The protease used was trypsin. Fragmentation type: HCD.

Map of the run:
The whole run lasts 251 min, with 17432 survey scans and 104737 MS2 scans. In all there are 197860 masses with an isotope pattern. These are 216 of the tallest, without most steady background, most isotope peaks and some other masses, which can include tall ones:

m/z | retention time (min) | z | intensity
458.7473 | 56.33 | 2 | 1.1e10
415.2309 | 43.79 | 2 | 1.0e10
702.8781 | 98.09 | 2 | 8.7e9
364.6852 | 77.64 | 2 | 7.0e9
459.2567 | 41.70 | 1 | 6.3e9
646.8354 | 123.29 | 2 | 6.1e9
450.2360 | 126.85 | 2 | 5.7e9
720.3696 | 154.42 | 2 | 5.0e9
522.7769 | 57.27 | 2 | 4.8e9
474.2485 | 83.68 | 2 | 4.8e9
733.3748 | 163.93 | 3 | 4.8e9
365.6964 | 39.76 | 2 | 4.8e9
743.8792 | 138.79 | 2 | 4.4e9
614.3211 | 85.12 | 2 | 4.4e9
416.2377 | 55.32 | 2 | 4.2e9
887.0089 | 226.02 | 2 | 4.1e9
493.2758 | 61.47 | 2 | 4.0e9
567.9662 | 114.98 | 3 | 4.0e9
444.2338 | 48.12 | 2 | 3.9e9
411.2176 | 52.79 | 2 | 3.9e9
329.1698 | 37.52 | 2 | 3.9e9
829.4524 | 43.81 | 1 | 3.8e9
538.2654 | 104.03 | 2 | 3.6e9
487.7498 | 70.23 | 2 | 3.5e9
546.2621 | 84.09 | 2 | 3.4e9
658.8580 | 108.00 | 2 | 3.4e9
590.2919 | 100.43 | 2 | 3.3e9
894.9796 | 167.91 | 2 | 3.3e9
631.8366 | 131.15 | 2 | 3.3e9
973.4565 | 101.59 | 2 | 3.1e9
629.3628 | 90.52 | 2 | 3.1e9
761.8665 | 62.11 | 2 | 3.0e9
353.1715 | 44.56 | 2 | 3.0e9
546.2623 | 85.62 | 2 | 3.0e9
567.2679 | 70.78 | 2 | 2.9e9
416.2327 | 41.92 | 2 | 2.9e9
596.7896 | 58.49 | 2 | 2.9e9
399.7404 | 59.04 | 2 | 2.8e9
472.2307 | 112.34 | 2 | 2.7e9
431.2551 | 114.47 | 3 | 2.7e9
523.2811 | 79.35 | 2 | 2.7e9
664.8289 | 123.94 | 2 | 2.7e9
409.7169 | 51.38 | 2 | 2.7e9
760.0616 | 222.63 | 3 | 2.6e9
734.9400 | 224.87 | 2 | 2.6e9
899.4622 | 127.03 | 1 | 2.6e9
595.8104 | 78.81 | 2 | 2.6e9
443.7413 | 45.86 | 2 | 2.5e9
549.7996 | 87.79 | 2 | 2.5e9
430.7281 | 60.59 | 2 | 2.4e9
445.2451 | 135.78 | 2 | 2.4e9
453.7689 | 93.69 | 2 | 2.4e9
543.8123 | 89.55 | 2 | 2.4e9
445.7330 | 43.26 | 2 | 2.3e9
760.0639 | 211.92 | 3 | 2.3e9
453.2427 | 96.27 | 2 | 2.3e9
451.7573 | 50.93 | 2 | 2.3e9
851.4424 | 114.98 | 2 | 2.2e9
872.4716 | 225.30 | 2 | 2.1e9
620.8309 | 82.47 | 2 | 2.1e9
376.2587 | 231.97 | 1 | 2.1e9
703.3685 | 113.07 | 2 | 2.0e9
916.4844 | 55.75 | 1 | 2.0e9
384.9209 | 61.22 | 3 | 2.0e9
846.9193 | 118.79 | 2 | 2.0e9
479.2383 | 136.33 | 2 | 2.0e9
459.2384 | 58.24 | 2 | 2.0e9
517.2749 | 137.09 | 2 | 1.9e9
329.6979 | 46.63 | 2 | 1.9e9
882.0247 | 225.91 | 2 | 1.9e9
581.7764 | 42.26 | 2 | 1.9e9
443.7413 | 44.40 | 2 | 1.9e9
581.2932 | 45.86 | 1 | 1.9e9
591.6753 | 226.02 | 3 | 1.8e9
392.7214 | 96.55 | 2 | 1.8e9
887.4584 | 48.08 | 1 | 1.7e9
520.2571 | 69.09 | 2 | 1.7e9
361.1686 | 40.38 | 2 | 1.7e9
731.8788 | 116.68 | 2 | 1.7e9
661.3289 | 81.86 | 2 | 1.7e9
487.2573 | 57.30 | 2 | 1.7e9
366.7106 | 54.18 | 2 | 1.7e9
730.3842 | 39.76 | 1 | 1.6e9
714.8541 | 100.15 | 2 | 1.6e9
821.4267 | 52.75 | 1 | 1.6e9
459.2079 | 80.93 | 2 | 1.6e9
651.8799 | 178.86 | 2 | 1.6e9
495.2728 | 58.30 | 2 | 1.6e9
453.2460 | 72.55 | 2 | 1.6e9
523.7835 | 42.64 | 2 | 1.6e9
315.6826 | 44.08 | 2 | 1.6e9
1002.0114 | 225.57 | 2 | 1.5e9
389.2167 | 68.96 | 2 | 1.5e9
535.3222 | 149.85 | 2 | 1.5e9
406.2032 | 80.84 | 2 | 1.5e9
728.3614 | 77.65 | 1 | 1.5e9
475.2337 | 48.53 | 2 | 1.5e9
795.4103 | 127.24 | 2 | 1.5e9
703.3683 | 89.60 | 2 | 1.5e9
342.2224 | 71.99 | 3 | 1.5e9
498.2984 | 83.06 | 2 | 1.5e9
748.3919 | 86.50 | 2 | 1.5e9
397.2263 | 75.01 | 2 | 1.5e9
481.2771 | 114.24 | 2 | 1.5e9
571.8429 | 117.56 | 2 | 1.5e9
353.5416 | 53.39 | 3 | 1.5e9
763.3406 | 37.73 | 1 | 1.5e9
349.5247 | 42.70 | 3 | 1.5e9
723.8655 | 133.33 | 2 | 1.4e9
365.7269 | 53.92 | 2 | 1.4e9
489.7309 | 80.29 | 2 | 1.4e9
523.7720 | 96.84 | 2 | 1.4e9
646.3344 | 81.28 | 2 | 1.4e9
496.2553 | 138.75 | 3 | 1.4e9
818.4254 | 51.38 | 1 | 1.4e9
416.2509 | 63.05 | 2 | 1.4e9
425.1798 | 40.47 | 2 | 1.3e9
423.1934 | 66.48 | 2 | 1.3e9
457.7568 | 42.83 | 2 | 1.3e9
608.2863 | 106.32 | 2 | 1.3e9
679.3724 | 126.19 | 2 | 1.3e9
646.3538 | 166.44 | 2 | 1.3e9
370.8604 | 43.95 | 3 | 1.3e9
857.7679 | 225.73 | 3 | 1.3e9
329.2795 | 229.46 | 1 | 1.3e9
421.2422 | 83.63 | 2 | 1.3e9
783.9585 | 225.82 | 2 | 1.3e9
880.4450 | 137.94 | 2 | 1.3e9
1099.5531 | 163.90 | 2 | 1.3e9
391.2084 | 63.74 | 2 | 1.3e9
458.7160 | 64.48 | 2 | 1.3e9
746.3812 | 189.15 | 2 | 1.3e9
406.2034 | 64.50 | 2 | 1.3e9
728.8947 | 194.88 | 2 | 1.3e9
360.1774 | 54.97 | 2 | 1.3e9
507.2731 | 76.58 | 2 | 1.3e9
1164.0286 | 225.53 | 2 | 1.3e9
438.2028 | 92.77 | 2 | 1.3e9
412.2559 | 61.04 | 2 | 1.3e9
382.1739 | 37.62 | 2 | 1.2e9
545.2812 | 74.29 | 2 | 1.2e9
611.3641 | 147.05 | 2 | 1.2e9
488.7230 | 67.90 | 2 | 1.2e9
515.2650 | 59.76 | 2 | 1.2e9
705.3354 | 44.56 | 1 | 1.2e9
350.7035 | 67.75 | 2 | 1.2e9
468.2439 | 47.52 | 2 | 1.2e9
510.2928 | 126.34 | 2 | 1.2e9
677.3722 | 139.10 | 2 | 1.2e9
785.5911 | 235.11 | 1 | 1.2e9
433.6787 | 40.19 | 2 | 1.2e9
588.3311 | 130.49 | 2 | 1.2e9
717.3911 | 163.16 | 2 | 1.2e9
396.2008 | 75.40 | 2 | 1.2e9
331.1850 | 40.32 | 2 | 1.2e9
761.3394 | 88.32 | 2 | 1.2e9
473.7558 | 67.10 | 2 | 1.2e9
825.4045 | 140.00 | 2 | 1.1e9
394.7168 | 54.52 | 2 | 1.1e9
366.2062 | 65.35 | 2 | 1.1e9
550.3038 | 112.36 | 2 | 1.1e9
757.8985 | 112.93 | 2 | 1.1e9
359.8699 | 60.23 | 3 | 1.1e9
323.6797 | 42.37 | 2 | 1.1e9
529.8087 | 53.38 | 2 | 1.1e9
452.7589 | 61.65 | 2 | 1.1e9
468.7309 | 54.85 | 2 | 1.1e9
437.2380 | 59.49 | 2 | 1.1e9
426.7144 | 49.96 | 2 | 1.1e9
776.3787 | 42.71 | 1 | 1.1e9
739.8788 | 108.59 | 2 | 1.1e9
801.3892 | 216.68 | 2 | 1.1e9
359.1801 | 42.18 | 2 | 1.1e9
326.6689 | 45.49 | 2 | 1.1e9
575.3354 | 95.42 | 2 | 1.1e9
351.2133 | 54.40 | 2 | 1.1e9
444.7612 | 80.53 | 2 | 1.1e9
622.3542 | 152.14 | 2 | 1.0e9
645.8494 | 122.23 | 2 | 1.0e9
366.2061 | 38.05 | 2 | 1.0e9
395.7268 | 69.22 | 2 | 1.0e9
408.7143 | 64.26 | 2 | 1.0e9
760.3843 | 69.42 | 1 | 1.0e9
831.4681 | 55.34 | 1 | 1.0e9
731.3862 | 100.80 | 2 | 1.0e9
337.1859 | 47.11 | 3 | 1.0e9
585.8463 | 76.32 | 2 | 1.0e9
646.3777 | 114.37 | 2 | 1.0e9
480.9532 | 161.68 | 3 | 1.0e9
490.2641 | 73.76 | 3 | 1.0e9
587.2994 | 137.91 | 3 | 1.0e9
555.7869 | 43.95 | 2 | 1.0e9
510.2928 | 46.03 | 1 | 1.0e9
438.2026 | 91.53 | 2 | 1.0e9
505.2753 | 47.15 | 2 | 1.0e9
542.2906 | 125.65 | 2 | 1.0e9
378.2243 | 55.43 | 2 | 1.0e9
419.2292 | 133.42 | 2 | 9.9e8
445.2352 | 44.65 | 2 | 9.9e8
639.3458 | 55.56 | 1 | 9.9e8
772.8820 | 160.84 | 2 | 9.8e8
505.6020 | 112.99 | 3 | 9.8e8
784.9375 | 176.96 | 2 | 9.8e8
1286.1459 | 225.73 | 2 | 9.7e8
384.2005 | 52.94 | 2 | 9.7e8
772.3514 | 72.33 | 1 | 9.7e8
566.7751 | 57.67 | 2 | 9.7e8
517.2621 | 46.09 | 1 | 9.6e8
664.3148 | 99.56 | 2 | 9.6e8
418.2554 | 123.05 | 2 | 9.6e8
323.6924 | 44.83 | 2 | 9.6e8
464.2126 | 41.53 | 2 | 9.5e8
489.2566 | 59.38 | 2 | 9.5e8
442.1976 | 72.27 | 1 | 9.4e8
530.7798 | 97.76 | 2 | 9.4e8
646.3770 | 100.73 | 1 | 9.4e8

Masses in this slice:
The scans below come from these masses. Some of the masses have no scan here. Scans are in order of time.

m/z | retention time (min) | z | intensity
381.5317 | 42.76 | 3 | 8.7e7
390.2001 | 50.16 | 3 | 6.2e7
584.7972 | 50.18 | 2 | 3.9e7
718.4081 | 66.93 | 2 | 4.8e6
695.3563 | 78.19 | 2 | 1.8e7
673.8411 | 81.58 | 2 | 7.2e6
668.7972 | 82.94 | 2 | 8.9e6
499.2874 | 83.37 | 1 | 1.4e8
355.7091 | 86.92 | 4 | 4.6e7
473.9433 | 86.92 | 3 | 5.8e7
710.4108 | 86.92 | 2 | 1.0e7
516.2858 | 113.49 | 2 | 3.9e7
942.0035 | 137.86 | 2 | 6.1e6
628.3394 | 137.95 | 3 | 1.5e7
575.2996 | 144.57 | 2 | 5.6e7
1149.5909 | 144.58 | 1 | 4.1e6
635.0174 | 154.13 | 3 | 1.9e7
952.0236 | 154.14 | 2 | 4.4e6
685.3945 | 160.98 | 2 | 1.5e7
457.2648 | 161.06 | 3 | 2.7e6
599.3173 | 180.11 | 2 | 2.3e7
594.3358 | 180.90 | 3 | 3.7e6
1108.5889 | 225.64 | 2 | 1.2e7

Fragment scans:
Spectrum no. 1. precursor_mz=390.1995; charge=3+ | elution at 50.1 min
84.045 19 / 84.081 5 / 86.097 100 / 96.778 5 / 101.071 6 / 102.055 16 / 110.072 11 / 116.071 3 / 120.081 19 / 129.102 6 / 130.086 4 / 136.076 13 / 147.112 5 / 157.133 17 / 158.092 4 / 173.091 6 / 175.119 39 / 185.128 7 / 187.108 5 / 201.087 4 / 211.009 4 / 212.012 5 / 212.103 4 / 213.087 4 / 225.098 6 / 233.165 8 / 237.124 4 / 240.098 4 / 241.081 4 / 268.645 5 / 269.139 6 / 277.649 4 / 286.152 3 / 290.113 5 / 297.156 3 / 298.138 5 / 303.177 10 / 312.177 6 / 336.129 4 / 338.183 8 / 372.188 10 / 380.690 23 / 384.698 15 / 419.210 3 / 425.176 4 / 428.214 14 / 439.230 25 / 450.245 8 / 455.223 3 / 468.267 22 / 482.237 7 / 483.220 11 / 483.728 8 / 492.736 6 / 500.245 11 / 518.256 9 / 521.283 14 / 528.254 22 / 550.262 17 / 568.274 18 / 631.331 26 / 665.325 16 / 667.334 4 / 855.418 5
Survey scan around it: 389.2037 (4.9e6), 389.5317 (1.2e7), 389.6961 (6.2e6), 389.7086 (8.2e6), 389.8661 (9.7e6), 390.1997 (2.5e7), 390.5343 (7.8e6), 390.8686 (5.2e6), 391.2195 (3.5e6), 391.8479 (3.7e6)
Peak labels:
- imm(E-18), 84.05
- imm(L/I), 86.10
- imm(E), 102.06
- imm(H), 110.07
- imm(Y), 136.08
- a2, 157.13
- y1-17, 158.09
- internal-AE-28, 173.09
- y1, 175.12
- b2, 185.13
- internal-AE, 201.09
- internal-SH, 225.10
- y2, 312.18
- y6(2+), 384.70
- y7-18(2+), 419.21
- internal-AESH, 425.18
- y7(2+), 428.21
- y4, 468.27
- y8-18(2+), 483.73
- y8(2+), 492.74
- y9(2+), 528.25
- y5, 631.33
- y7, 855.42
Candidate peptides: {"LAESHYGVHR": "very strong, 99%"}

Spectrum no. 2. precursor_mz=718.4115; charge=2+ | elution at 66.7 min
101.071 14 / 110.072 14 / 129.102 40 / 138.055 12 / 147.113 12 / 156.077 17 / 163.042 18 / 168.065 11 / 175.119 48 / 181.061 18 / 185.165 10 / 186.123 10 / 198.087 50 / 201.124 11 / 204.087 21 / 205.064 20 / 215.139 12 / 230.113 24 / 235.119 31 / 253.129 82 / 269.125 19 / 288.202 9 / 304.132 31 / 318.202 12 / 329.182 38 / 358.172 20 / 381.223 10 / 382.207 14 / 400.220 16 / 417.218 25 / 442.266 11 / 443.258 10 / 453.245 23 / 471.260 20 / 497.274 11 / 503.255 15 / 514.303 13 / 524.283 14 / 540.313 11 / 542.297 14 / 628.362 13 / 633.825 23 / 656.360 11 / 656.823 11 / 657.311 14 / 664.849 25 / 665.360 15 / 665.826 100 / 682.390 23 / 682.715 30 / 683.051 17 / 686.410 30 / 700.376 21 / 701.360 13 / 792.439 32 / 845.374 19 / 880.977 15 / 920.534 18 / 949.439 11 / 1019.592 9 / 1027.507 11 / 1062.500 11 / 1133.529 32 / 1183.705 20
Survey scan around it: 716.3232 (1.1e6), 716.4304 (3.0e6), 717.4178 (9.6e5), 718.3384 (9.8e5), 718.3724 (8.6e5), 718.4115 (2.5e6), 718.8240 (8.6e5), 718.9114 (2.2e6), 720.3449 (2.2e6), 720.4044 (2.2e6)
Peak labels:
- imm(H), 110.07
- y1, 156.08
- b2, 205.06
- y2-18, 235.12
- y2, 253.13
- b3, 304.13
- y3, 381.22
- b4, 417.22
- internal-NSIK, 443.26
- internal-PNSIK, 540.31
- parent-64(2+), 686.41
- y7, 792.44
- y8, 920.53
- y9, 1019.59
- b11, 1183.71
Candidate peptides: {"GM[Oxidation]VLVKPNSIKPH": "very strong, 99%"}

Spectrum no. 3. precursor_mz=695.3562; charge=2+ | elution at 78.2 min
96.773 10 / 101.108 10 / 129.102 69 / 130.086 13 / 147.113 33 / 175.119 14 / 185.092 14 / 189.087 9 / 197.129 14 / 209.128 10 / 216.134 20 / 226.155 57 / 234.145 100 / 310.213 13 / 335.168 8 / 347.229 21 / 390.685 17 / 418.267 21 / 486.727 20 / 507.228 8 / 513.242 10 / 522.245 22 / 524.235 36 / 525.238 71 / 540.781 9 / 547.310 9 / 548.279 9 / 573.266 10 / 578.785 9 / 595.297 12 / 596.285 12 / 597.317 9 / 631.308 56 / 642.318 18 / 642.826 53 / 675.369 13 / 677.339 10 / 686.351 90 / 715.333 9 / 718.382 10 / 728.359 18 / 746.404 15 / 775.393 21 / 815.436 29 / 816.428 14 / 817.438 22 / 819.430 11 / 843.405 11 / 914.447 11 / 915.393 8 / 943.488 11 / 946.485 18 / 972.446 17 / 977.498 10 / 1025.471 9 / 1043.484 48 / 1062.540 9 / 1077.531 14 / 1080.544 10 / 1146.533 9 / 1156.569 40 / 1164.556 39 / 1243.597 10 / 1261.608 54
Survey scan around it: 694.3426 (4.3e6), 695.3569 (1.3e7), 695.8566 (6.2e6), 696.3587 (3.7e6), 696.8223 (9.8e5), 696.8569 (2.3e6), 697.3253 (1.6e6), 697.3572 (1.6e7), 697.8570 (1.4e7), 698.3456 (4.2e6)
Peak labels:
- a1, 101.11
- y1-18, 129.10
- y1-17, 130.09
- y1, 147.11
- b2-17, 209.13
- y2-18, 216.13
- b2, 226.16
- y2, 234.15
- y3, 347.23
- y4, 418.27
- b9(2+), 486.73
- b10-18(2+), 513.24
- b10(2+), 522.25
- y5, 547.31
- b5, 573.27
- b11(2+), 578.79
- y12(2+), 631.31
- y6, 675.37
- parent-18(2+), 686.35
- y7, 746.40
- y8, 817.44
- b8, 843.41
- b9, 972.45
- b10-18, 1025.47
- b10, 1043.48
- b11, 1156.57
- y11, 1164.56
- b12, 1243.60
- y12, 1261.61
Candidate peptides: {"KPTMDAAQEAISK": "very strong, 99%"}

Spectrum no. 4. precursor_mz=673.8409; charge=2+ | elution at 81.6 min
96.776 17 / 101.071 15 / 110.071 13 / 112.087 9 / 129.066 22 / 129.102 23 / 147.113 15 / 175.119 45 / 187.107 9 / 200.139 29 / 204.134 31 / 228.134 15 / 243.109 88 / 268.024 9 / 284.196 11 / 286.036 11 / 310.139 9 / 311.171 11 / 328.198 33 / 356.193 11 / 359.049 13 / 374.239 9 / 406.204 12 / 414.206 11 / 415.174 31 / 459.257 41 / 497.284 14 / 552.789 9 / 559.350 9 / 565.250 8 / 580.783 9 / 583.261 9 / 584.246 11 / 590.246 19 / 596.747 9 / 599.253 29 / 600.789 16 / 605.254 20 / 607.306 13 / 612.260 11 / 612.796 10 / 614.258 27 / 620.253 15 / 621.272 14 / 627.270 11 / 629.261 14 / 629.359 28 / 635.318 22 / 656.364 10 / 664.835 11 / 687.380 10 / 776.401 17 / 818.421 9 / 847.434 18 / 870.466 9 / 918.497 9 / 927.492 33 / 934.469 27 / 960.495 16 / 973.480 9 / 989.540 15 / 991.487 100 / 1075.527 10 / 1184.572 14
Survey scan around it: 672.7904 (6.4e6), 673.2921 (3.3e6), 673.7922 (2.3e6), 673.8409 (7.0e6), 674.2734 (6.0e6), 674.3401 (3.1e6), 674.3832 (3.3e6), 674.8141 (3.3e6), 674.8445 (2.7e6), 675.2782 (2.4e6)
Peak labels:
- a2, 101.07
- b2, 129.07
- y1-18, 129.10
- y1, 147.11
- y2-17, 187.11
- y2, 204.13
- internal-GLG, 228.13
- b3, 243.11
- a4, 328.20
- b4, 356.19
- y4, 374.24
- y12(2+), 552.79
- y7, 629.36
- parent-18(2+), 664.84
- y8, 776.40
- y9, 847.43
- y10-64, 870.47
- y11-64, 927.49
- y10, 934.47
- y11-18, 973.48
- y11, 991.49
Candidate peptides: {"GANIGSAM[Oxidation]GPTGLGK": "very strong, 99%"}

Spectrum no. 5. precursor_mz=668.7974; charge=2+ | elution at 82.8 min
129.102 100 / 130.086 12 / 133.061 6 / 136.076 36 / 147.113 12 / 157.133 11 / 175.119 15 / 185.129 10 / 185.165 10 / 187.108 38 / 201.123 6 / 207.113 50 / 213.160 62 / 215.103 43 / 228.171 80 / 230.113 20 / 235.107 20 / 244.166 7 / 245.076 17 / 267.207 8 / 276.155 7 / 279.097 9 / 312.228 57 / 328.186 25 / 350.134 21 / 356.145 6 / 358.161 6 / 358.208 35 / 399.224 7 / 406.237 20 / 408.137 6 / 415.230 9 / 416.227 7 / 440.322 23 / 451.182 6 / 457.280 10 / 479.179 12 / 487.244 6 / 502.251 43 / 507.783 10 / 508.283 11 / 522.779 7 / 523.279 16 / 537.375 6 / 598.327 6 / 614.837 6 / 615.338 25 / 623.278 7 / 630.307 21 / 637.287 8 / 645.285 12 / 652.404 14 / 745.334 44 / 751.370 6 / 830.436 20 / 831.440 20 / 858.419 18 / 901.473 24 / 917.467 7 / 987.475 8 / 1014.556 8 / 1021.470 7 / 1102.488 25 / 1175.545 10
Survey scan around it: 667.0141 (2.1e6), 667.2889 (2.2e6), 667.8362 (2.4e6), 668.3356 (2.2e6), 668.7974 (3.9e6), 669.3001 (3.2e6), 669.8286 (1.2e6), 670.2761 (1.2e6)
Peak labels:
- y1-18, 129.10
- y1-17, 130.09
- imm(Y), 136.08
- y1, 147.11
- a2, 207.11
- b2, 235.11
- y2, 276.16
- b3, 350.13
- internal-PEE, 356.15
- internal-DEI, 358.16
- internal-YDE, 408.14
- a4, 451.18
- b4, 479.18
- y4, 502.25
- y6, 630.31
- y7, 745.33
- y8, 858.42
- y10, 1102.49
Candidate peptides: {"AYDEIDGAPEEK": "very strong, 99%"}

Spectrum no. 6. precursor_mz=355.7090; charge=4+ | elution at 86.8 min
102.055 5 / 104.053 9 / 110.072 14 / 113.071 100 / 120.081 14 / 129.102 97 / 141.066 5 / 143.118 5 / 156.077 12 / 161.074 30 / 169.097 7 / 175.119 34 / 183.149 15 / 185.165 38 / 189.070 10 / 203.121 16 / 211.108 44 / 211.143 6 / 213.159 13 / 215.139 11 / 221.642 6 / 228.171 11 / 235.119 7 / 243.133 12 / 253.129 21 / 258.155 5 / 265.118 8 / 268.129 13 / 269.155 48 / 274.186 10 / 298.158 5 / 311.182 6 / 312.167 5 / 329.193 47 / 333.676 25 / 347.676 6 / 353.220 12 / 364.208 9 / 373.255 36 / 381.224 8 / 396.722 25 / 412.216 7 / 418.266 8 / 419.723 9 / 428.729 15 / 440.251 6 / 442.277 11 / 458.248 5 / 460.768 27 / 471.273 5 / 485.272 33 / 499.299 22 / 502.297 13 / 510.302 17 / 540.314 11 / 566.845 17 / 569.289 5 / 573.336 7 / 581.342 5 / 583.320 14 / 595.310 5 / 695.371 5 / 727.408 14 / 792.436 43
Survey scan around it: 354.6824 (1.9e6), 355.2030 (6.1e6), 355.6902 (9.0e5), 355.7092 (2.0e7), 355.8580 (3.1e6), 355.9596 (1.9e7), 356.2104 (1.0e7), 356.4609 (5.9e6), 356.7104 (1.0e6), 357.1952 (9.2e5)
Compared with scan 2, the neutral mass is about 16.00 Da lighter. Recurring here: that scan's y1, y2, y3 and y7.
Peak labels:
- imm(M), 104.05
- imm(H), 110.07
- y1, 156.08
- a2, 161.07
- b2, 189.07
- y2-18, 235.12
- y2, 253.13
- y3, 381.22
- y7(2+), 396.72
- internal-PNSI, 412.22
- y8(2+), 460.77
- y9(2+), 510.30
- internal-PNSIK, 540.31
- y10(2+), 566.85
- y5, 581.34
- y7, 792.44
Candidate peptides: {"GMVLVKPNSIKPH": "very strong, 99%"}

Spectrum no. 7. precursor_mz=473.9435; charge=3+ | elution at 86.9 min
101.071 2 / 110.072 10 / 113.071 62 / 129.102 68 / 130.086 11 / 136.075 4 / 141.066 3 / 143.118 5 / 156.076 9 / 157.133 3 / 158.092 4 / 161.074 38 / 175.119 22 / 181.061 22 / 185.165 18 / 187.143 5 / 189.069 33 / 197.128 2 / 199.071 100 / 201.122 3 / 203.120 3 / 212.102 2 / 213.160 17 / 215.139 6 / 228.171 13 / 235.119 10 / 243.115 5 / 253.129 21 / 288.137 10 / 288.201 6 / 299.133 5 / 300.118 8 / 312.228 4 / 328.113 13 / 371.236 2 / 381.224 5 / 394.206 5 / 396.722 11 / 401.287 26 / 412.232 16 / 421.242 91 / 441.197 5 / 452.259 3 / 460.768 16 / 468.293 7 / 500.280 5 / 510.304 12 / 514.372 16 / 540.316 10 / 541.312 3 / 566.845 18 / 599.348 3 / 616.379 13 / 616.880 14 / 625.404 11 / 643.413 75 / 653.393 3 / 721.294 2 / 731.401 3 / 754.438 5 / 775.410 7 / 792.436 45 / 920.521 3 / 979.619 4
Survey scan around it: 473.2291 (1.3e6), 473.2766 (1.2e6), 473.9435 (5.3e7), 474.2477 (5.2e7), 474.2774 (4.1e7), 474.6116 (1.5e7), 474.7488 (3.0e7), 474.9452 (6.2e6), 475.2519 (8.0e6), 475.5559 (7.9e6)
Same neutral mass as scan 6, at another charge and at about the same time. Recurring here: that scan's y1, y2, y3, y7, y7(2+), y8(2+), y9(2+) and y10(2+).
Peak labels:
- imm(H), 110.07
- y1, 156.08
- a2, 161.07
- b2, 189.07
- y2-18, 235.12
- y2, 253.13
- b3, 288.14
- internal-PNS, 299.13
- internal-VLV, 312.23
- y3, 381.22
- y7(2+), 396.72
- y8-17(2+), 452.26
- y8(2+), 460.77
- y9(2+), 510.30
- internal-PNSIK, 540.32
- internal-PNSIK+i, 541.31
- y10(2+), 566.85
- y11(2+), 616.38
- y11(2+)+i, 616.88
- y7-17, 775.41
- y7, 792.44
- y8, 920.52
Candidate peptides: {"GMVLVKPNSIKPH": "very strong, 99%"}

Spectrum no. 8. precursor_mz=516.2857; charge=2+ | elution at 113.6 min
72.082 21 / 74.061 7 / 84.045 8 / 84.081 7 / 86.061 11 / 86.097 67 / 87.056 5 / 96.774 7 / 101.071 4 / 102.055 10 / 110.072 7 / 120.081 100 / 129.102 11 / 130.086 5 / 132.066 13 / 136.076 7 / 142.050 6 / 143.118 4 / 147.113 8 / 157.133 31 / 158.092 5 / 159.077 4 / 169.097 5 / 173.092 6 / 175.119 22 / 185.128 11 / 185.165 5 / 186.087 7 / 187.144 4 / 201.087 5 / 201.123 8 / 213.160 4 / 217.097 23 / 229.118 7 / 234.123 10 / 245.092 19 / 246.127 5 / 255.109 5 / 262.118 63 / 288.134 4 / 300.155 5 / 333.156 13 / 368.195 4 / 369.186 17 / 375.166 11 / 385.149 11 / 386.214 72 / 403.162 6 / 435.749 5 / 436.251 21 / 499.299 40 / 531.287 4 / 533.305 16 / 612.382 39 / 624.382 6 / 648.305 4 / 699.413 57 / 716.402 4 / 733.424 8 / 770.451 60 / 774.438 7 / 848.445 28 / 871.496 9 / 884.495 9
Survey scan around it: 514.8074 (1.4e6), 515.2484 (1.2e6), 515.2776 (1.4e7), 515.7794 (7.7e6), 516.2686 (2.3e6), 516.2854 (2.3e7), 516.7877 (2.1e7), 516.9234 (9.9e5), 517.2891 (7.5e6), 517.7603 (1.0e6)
Peak labels:
- imm(L/I), 86.10
- imm(N), 87.06
- imm(F), 120.08
- y1-17, 158.09
- internal-AS, 159.08
- y1, 175.12
- internal-NA, 186.09
- internal-SL, 201.12
- a2, 234.12
- b2-17, 245.09
- b2, 262.12
- b3, 333.16
- y3-17, 369.19
- y3, 386.21
- b4-17, 403.16
- y4, 499.30
- y5, 612.38
- y6, 699.41
- y7, 770.45
- y8, 884.50
Candidate peptides: {"FNASLIPNR": "very strong, 99%"}

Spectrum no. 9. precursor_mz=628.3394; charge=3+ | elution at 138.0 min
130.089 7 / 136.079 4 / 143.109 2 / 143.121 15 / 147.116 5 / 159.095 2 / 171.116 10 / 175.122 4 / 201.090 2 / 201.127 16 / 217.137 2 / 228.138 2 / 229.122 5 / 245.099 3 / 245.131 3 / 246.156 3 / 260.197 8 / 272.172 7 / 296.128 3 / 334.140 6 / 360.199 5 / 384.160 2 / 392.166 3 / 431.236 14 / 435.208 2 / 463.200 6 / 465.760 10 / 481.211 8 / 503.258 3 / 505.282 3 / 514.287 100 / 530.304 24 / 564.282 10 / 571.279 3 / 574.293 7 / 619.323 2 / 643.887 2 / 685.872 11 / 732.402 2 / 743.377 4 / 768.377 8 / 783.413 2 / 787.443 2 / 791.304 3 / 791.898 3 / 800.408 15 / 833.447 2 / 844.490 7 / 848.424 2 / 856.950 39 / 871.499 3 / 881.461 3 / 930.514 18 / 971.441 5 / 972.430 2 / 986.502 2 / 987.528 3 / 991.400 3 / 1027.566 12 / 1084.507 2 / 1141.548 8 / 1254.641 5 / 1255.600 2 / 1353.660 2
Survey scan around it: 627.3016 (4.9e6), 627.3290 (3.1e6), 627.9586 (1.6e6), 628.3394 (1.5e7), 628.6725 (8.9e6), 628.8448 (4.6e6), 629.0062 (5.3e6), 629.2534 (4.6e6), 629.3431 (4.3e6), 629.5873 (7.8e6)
Peak labels:
- y3, 360.20
- y4, 431.24
- y5, 530.30
- b10(2+), 571.28
- y12(2+), 685.87
- y14-17(2+), 791.90
- y14(2+), 800.41
- y15(2+), 856.95
- y8, 871.50
- b10, 1141.55
- b11, 1254.64
Candidate peptides: {"AVLNDERVDELVVAQGR": "very strong, 99%"}

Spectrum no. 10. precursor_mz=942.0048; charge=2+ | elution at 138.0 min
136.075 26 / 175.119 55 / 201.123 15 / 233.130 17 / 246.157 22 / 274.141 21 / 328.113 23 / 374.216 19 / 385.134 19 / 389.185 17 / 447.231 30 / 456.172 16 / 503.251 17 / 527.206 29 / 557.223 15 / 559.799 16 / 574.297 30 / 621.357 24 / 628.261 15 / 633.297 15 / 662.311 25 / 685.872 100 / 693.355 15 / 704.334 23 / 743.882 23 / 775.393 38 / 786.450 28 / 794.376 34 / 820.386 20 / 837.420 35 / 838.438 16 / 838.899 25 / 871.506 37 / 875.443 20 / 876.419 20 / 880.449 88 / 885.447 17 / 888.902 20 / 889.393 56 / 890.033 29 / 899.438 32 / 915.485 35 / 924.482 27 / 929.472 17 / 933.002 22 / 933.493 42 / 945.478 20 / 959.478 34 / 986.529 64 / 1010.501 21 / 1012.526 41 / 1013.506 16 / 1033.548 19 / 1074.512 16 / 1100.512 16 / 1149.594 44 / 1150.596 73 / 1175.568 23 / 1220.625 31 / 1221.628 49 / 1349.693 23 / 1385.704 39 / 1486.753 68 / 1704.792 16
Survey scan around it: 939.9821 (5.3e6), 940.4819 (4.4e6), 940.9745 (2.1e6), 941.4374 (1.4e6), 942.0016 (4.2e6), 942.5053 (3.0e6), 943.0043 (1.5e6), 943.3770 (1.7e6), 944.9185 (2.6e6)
Peak labels:
- y1, 175.12
- y11(2+), 621.36
- y12(2+), 685.87
- y8, 871.51
- b8-17, 880.45
- parent-18(2+), 933.00
- parent-17(2+), 933.49
- y9, 986.53
- b9, 1012.53
Candidate peptides: {"AVLNDERVDELVVAQGR": "strong, 90%"}

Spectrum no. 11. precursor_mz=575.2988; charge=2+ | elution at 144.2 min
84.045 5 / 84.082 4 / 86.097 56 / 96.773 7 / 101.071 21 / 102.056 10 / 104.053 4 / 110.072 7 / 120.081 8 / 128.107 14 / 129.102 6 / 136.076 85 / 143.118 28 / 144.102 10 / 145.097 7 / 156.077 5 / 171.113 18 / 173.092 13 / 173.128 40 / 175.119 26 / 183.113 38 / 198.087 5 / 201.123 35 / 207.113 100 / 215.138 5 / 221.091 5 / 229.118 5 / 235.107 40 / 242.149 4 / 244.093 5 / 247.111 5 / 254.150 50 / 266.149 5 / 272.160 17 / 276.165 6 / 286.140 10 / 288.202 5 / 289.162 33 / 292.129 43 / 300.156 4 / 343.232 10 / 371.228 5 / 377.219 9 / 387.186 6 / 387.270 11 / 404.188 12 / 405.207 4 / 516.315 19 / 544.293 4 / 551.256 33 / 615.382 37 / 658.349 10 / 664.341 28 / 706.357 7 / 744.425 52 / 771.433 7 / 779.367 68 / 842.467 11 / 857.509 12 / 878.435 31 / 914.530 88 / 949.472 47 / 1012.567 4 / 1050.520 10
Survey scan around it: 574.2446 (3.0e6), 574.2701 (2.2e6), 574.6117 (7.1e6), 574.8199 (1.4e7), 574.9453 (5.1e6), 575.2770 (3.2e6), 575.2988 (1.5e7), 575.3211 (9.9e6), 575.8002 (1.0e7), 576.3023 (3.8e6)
Peak labels:
- imm(L/I), 86.10
- imm(F), 120.08
- internal-AV-28, 143.12
- internal-TA-28, 145.10
- internal-AV, 171.11
- internal-TA, 173.09
- a2, 173.13
- y1, 175.12
- b2-18, 183.11
- b2, 201.12
- internal-DI, 229.12
- b3-18, 254.15
- b3, 272.16
- internal-AVD, 286.14
- y3, 289.16
- a4, 343.23
- b4, 371.23
- internal-TAVD, 387.19
- y4, 404.19
- y5, 551.26
- y6, 664.34
- y7, 779.37
- y8, 878.44
- y9, 949.47
- y10, 1050.52
Candidate peptides: {"VTAVDIFDGGR": "very strong, 99%"}

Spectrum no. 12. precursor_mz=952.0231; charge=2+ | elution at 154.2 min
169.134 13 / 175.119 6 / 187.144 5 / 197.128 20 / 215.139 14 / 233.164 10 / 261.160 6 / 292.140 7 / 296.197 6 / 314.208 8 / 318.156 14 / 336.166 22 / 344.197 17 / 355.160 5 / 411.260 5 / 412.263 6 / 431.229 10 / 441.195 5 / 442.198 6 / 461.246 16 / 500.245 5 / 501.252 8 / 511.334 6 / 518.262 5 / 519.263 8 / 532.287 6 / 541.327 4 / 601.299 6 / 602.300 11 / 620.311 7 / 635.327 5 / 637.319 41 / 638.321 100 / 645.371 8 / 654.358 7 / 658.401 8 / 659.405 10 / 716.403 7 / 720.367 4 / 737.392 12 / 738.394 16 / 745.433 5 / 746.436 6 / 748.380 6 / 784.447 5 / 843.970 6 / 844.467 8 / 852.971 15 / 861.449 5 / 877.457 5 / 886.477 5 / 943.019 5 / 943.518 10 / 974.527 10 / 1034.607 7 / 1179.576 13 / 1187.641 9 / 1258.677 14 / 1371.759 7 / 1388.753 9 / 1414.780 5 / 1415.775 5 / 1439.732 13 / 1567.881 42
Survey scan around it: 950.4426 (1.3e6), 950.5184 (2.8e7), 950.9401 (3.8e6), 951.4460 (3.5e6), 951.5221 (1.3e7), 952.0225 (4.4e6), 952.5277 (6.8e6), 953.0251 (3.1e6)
Peak labels:
- y1, 175.12
- b3-18, 318.16
- b3, 336.17
- y9(2+), 431.23
- y5, 461.25
- b5, 532.29
- b6, 645.37
- b7, 716.40
- y16(2+), 784.45
- y17-18(2+), 843.97
- y17-17(2+), 844.47
- y17(2+), 852.97
- y9, 861.45
- parent-18(2+), 943.02
- parent-17(2+), 943.52
- y10, 974.53
- y12, 1187.64
- y13, 1258.68
- y14, 1371.76
- y16, 1567.88
Candidate peptides: {"PTHPVLANVLLTADAGTGR": "very strong, 99%"}

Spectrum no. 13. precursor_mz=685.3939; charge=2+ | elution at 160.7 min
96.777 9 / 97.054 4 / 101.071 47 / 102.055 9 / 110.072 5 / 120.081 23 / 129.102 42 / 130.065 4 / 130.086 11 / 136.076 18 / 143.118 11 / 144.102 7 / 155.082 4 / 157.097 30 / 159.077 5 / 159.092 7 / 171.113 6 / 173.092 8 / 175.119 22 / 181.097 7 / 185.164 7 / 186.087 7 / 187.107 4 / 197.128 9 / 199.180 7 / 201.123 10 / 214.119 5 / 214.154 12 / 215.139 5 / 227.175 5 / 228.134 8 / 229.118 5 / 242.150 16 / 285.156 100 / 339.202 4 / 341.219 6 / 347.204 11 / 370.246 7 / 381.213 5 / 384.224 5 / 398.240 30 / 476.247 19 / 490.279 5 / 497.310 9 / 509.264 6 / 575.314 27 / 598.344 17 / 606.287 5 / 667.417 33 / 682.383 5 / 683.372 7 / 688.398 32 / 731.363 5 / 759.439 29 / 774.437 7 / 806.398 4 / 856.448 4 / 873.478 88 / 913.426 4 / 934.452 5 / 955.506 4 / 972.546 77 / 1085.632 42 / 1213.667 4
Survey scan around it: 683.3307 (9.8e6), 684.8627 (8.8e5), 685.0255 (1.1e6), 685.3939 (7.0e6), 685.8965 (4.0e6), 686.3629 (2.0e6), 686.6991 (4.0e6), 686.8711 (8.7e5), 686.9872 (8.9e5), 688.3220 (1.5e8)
Peak labels:
- imm(Q), 101.07
- imm(E), 102.06
- a2, 129.10
- internal-TA-18, 155.08
- b2, 157.10
- internal-TA, 173.09
- y1, 175.12
- internal-NA, 186.09
- internal-VE-28, 201.12
- internal-VN, 214.12
- internal-QI-28, 214.15
- internal-VQ, 228.13
- internal-VE, 229.12
- internal-QI, 242.15
- b3, 285.16
- internal-VQI, 341.22
- y3, 347.20
- a4, 370.25
- b4-17, 381.21
- b4, 398.24
- y4, 476.25
- b5, 497.31
- y5, 575.31
- y11-18(2+), 598.34
- b7, 682.38
- y6, 688.40
- y7, 759.44
- y8-17, 856.45
- y8, 873.48
- y9, 972.55
- y10, 1085.63
Candidate peptides: {"GVQIVNAIVETAR": "very strong, 99%"}

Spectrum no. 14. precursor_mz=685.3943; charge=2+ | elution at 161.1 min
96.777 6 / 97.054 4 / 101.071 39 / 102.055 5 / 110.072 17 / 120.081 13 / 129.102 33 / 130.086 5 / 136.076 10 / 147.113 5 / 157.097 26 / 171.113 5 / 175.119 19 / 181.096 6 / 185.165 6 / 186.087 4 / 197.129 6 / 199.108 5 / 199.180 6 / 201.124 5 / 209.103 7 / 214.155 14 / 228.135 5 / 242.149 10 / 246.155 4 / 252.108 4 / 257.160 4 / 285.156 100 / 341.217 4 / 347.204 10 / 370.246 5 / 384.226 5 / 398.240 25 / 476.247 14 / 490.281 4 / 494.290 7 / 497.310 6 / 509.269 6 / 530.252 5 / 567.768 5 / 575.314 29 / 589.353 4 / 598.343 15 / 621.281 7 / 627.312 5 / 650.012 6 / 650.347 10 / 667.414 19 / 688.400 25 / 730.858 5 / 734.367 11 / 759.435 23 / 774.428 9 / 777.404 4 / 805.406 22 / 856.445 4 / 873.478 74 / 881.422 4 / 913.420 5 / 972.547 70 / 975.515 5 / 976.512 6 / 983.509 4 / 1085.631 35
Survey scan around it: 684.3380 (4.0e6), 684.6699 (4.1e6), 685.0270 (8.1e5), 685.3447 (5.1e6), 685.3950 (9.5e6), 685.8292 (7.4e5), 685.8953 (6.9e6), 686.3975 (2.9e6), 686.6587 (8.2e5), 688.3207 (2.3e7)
The same precursor as scan 13 and at about the same time. Recurring here: scan 13's y3, y4, y5, y6, y7, y8, y9 and y10.
Peak labels:
- imm(Q), 101.07
- imm(E), 102.06
- a2, 129.10
- b2, 157.10
- y1, 175.12
- internal-NA, 186.09
- internal-QI-28, 214.16
- internal-VQ, 228.14
- internal-QI, 242.15
- y2, 246.16
- a3, 257.16
- b3, 285.16
- internal-VQI, 341.22
- y3, 347.20
- a4, 370.25
- b4, 398.24
- y4, 476.25
- b5, 497.31
- y5, 575.31
- y11-18(2+), 598.34
- y6, 688.40
- y7, 759.44
- y8-17, 856.45
- y8, 873.48
- y9, 972.55
- y10, 1085.63
Candidate peptides: {"GVQIVNAIVETAR": "very strong, 99%"}

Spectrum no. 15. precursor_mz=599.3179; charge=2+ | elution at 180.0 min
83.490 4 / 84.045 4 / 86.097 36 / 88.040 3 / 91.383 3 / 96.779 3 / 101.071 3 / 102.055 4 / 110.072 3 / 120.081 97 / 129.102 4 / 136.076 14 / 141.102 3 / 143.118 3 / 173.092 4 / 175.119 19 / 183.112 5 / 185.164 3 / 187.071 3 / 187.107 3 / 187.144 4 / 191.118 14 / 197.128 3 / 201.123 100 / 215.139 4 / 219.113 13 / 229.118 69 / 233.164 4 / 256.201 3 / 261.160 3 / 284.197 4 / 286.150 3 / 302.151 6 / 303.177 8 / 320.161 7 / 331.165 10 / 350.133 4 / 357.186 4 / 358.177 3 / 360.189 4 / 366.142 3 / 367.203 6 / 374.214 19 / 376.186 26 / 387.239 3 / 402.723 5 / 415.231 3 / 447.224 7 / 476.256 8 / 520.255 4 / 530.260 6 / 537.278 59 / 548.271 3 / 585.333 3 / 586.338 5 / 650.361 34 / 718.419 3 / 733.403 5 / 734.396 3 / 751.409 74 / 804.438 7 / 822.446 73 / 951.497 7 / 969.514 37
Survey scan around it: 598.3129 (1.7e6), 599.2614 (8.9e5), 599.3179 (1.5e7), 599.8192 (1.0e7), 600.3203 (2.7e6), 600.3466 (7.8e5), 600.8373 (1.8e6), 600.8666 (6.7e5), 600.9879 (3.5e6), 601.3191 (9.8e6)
Peak labels:
- imm(Q-17), 84.05
- imm(L/I), 86.10
- a1, 88.04
- imm(Q), 101.07
- imm(F), 120.08
- imm(Y), 136.08
- internal-AT, 173.09
- y1, 175.12
- internal-TL-28, 187.14
- internal-FA-28, 191.12
- internal-TL-18, 197.13
- a2, 201.12
- internal-TL, 215.14
- internal-FA, 219.11
- b2, 229.12
- internal-LF-28, 233.16
- internal-LF, 261.16
- y2-17, 286.15
- internal-FAT-18, 302.15
- y2, 303.18
- internal-FAT, 320.16
- y3-17, 357.19
- b3-18, 358.18
- y6-18(2+), 367.20
- y3, 374.21
- b3, 376.19
- y7-18(2+), 402.72
- b4, 447.22
- y8-18(2+), 476.26
- y4-17, 520.26
- b5-18, 530.26
- y4, 537.28
- b5, 548.27
- y5, 650.36
- y6-18, 733.40
- y6-18+i, 734.40
- y6, 751.41
- y7-18, 804.44
- y7, 822.45
- y8-18, 951.50
- y8, 969.51
Candidate peptides: {"DLFATLYAQR": "very strong, 99%"}

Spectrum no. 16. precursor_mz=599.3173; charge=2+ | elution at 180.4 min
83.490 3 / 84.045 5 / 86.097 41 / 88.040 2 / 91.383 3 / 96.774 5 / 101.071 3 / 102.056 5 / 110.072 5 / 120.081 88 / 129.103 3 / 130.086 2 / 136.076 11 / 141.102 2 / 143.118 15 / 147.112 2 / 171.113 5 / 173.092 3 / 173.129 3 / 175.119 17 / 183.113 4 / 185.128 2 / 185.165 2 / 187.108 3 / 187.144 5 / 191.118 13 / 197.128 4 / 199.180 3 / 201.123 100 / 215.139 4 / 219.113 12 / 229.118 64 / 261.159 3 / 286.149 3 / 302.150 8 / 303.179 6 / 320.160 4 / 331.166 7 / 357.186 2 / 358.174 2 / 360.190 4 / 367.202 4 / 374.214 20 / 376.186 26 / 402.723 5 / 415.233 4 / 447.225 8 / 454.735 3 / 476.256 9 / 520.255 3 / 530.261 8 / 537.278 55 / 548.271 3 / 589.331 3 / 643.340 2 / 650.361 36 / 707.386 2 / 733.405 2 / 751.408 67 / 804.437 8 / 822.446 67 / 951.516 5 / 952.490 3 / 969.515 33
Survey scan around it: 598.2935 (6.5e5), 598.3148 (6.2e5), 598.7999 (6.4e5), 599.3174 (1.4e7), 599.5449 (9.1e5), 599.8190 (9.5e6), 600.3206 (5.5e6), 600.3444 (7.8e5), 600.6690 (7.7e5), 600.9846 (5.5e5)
Same precursor as scan 15 and at about the same time. The peaks in common include that scan's y1, y2, y3, y4, y5, y6, y7 and y8.
Peak labels:
- imm(Q-17), 84.05
- imm(L/I), 86.10
- a1, 88.04
- imm(Q), 101.07
- imm(F), 120.08
- imm(Y), 136.08
- internal-AT, 173.09
- y1, 175.12
- internal-TL-28, 187.14
- internal-FA-28, 191.12
- internal-TL-18, 197.13
- a2, 201.12
- internal-TL, 215.14
- internal-FA, 219.11
- b2, 229.12
- internal-LF, 261.16
- y2-17, 286.15
- internal-FAT-18, 302.15
- y2, 303.18
- internal-FAT, 320.16
- y3-17, 357.19
- b3-18, 358.17
- y6-18(2+), 367.20
- y3, 374.21
- b3, 376.19
- y7-18(2+), 402.72
- b4, 447.23
- y8-18(2+), 476.26
- y4-17, 520.26
- b5-18, 530.26
- y4, 537.28
- b5, 548.27
- b6-18, 643.34
- y5, 650.36
- y6-18, 733.41
- y6, 751.41
- y7-18, 804.44
- y7, 822.45
- y8-17, 952.49
- y8, 969.52
Candidate peptides: {"DLFATLYAQR": "very strong, 99%"}

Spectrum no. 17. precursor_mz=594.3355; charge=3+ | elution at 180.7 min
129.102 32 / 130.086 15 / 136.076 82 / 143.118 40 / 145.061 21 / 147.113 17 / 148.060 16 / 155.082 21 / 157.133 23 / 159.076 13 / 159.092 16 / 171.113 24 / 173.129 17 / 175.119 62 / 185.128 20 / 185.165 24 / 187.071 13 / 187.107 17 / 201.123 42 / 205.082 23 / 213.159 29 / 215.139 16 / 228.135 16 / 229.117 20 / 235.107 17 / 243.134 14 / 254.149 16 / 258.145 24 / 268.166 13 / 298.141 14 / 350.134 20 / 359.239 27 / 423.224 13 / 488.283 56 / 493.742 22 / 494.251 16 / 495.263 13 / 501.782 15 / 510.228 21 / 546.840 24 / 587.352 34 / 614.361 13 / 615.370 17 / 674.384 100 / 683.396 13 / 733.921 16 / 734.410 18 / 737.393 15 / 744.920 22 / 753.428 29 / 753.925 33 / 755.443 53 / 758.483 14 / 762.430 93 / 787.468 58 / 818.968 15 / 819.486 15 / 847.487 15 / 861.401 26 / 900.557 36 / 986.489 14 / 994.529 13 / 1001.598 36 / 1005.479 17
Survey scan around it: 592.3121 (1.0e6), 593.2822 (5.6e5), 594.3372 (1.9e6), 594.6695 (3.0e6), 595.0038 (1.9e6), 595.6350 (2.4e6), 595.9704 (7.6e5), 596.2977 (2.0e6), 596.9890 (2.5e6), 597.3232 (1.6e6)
Peak labels:
- internal-GL-28, 143.12
- b2, 145.06
- internal-AL-28, 157.13
- internal-GT, 159.08
- internal-GL, 171.11
- internal-LS-28, 173.13
- y1, 175.12
- internal-AL, 185.13
- internal-SV, 187.11
- internal-LS, 201.12
- internal-TL, 215.14
- internal-LN, 228.14
- internal-VE, 229.12
- b3, 258.15
- y3, 359.24
- y4, 488.28
- y5, 587.35
- y6, 674.38
- y12(2+), 683.40
- y13(2+), 733.92
- y13(2+)+i, 734.41
- y14-18(2+), 753.43
- y14-17(2+), 753.93
- y14(2+), 762.43
- y7, 787.47
- y15(2+), 818.97
- y16(2+), 847.49
- y8, 900.56
- b10, 994.53
- y9, 1001.60
Candidate peptides: {"SGLGTLNHTLLSVEALR": "very strong, 99%"}

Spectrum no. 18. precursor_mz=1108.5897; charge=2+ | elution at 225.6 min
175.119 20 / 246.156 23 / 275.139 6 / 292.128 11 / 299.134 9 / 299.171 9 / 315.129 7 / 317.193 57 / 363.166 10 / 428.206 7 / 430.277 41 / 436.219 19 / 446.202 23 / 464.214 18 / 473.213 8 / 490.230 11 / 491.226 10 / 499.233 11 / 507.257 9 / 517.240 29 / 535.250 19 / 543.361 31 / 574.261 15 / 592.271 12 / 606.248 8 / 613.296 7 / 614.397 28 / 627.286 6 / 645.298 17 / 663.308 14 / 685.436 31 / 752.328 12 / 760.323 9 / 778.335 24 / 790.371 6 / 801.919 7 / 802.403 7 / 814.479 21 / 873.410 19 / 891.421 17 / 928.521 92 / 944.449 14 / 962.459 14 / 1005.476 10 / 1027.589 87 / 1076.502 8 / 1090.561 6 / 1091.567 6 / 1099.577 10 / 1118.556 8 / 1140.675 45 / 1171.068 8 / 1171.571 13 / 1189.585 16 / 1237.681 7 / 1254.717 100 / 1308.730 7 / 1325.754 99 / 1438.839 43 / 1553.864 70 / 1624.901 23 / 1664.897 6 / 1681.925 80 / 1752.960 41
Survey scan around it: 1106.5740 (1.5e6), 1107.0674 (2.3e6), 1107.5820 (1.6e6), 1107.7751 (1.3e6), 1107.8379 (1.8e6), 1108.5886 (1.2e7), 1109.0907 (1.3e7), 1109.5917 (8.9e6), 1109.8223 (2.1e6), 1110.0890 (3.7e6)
Peak labels:
- y1, 175.12
- y2, 246.16
- internal-SGF, 292.13
- b4-18, 299.13
- internal-LAN, 299.17
- internal-NEA, 315.13
- y3, 317.19
- internal-SGFA, 363.17
- y4, 430.28
- a5, 436.22
- b5-18, 446.20
- b5, 464.21
- a6, 507.26
- b6-18, 517.24
- b6, 535.25
- y5, 543.36
- b7-18, 574.26
- b7, 592.27
- y6, 614.40
- b8-18, 645.30
- b8, 663.31
- y7, 685.44
- b9-18, 760.32
- b9, 778.34
- y8, 814.48
- b10-18, 873.41
- b10, 891.42
- y9, 928.52
- b11-18, 944.45
- b11, 962.46
- y10, 1027.59
- b12, 1076.50
- parent-18(2+), 1099.58
- y11, 1140.68
- b13-18, 1171.57
- b13, 1189.59
- y12-17, 1237.68
- y12, 1254.72
- y13-17, 1308.73
- y13, 1325.75
- y14, 1438.84
- y15, 1553.86
- y16, 1624.90
- y17-17, 1664.90
- y17, 1681.93
- y18, 1752.96
Candidate peptides: {"ATSGFAGADLANLVNEAALLAAR": "very strong, 99%"}

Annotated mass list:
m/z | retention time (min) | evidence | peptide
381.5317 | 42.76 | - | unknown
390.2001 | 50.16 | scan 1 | LAESHYGVHR
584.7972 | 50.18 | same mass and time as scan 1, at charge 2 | LAESHYGVHR
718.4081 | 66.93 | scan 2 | GM[Oxidation]VLVKPNSIKPH
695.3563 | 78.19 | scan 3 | KPTMDAAQEAISK
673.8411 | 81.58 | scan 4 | GANIGSAM[Oxidation]GPTGLGK
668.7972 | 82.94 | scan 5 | AYDEIDGAPEEK
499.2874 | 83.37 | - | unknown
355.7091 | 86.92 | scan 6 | GMVLVKPNSIKPH
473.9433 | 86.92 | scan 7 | GMVLVKPNSIKPH
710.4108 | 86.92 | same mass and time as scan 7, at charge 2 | GMVLVKPNSIKPH
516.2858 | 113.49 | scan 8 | FNASLIPNR
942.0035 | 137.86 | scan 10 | AVLNDERVDELVVAQGR
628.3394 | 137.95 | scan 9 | AVLNDERVDELVVAQGR
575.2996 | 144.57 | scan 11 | VTAVDIFDGGR
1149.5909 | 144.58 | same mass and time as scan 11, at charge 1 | VTAVDIFDGGR
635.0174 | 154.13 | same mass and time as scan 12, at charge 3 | PTHPVLANVLLTADAGTGR
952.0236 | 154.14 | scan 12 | PTHPVLANVLLTADAGTGR
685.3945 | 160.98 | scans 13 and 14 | GVQIVNAIVETAR
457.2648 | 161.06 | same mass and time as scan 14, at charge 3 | GVQIVNAIVETAR
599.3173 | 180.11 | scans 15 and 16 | DLFATLYAQR
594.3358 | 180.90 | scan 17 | SGLGTLNHTLLSVEALR
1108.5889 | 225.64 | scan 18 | ATSGFAGADLANLVNEAALLAAR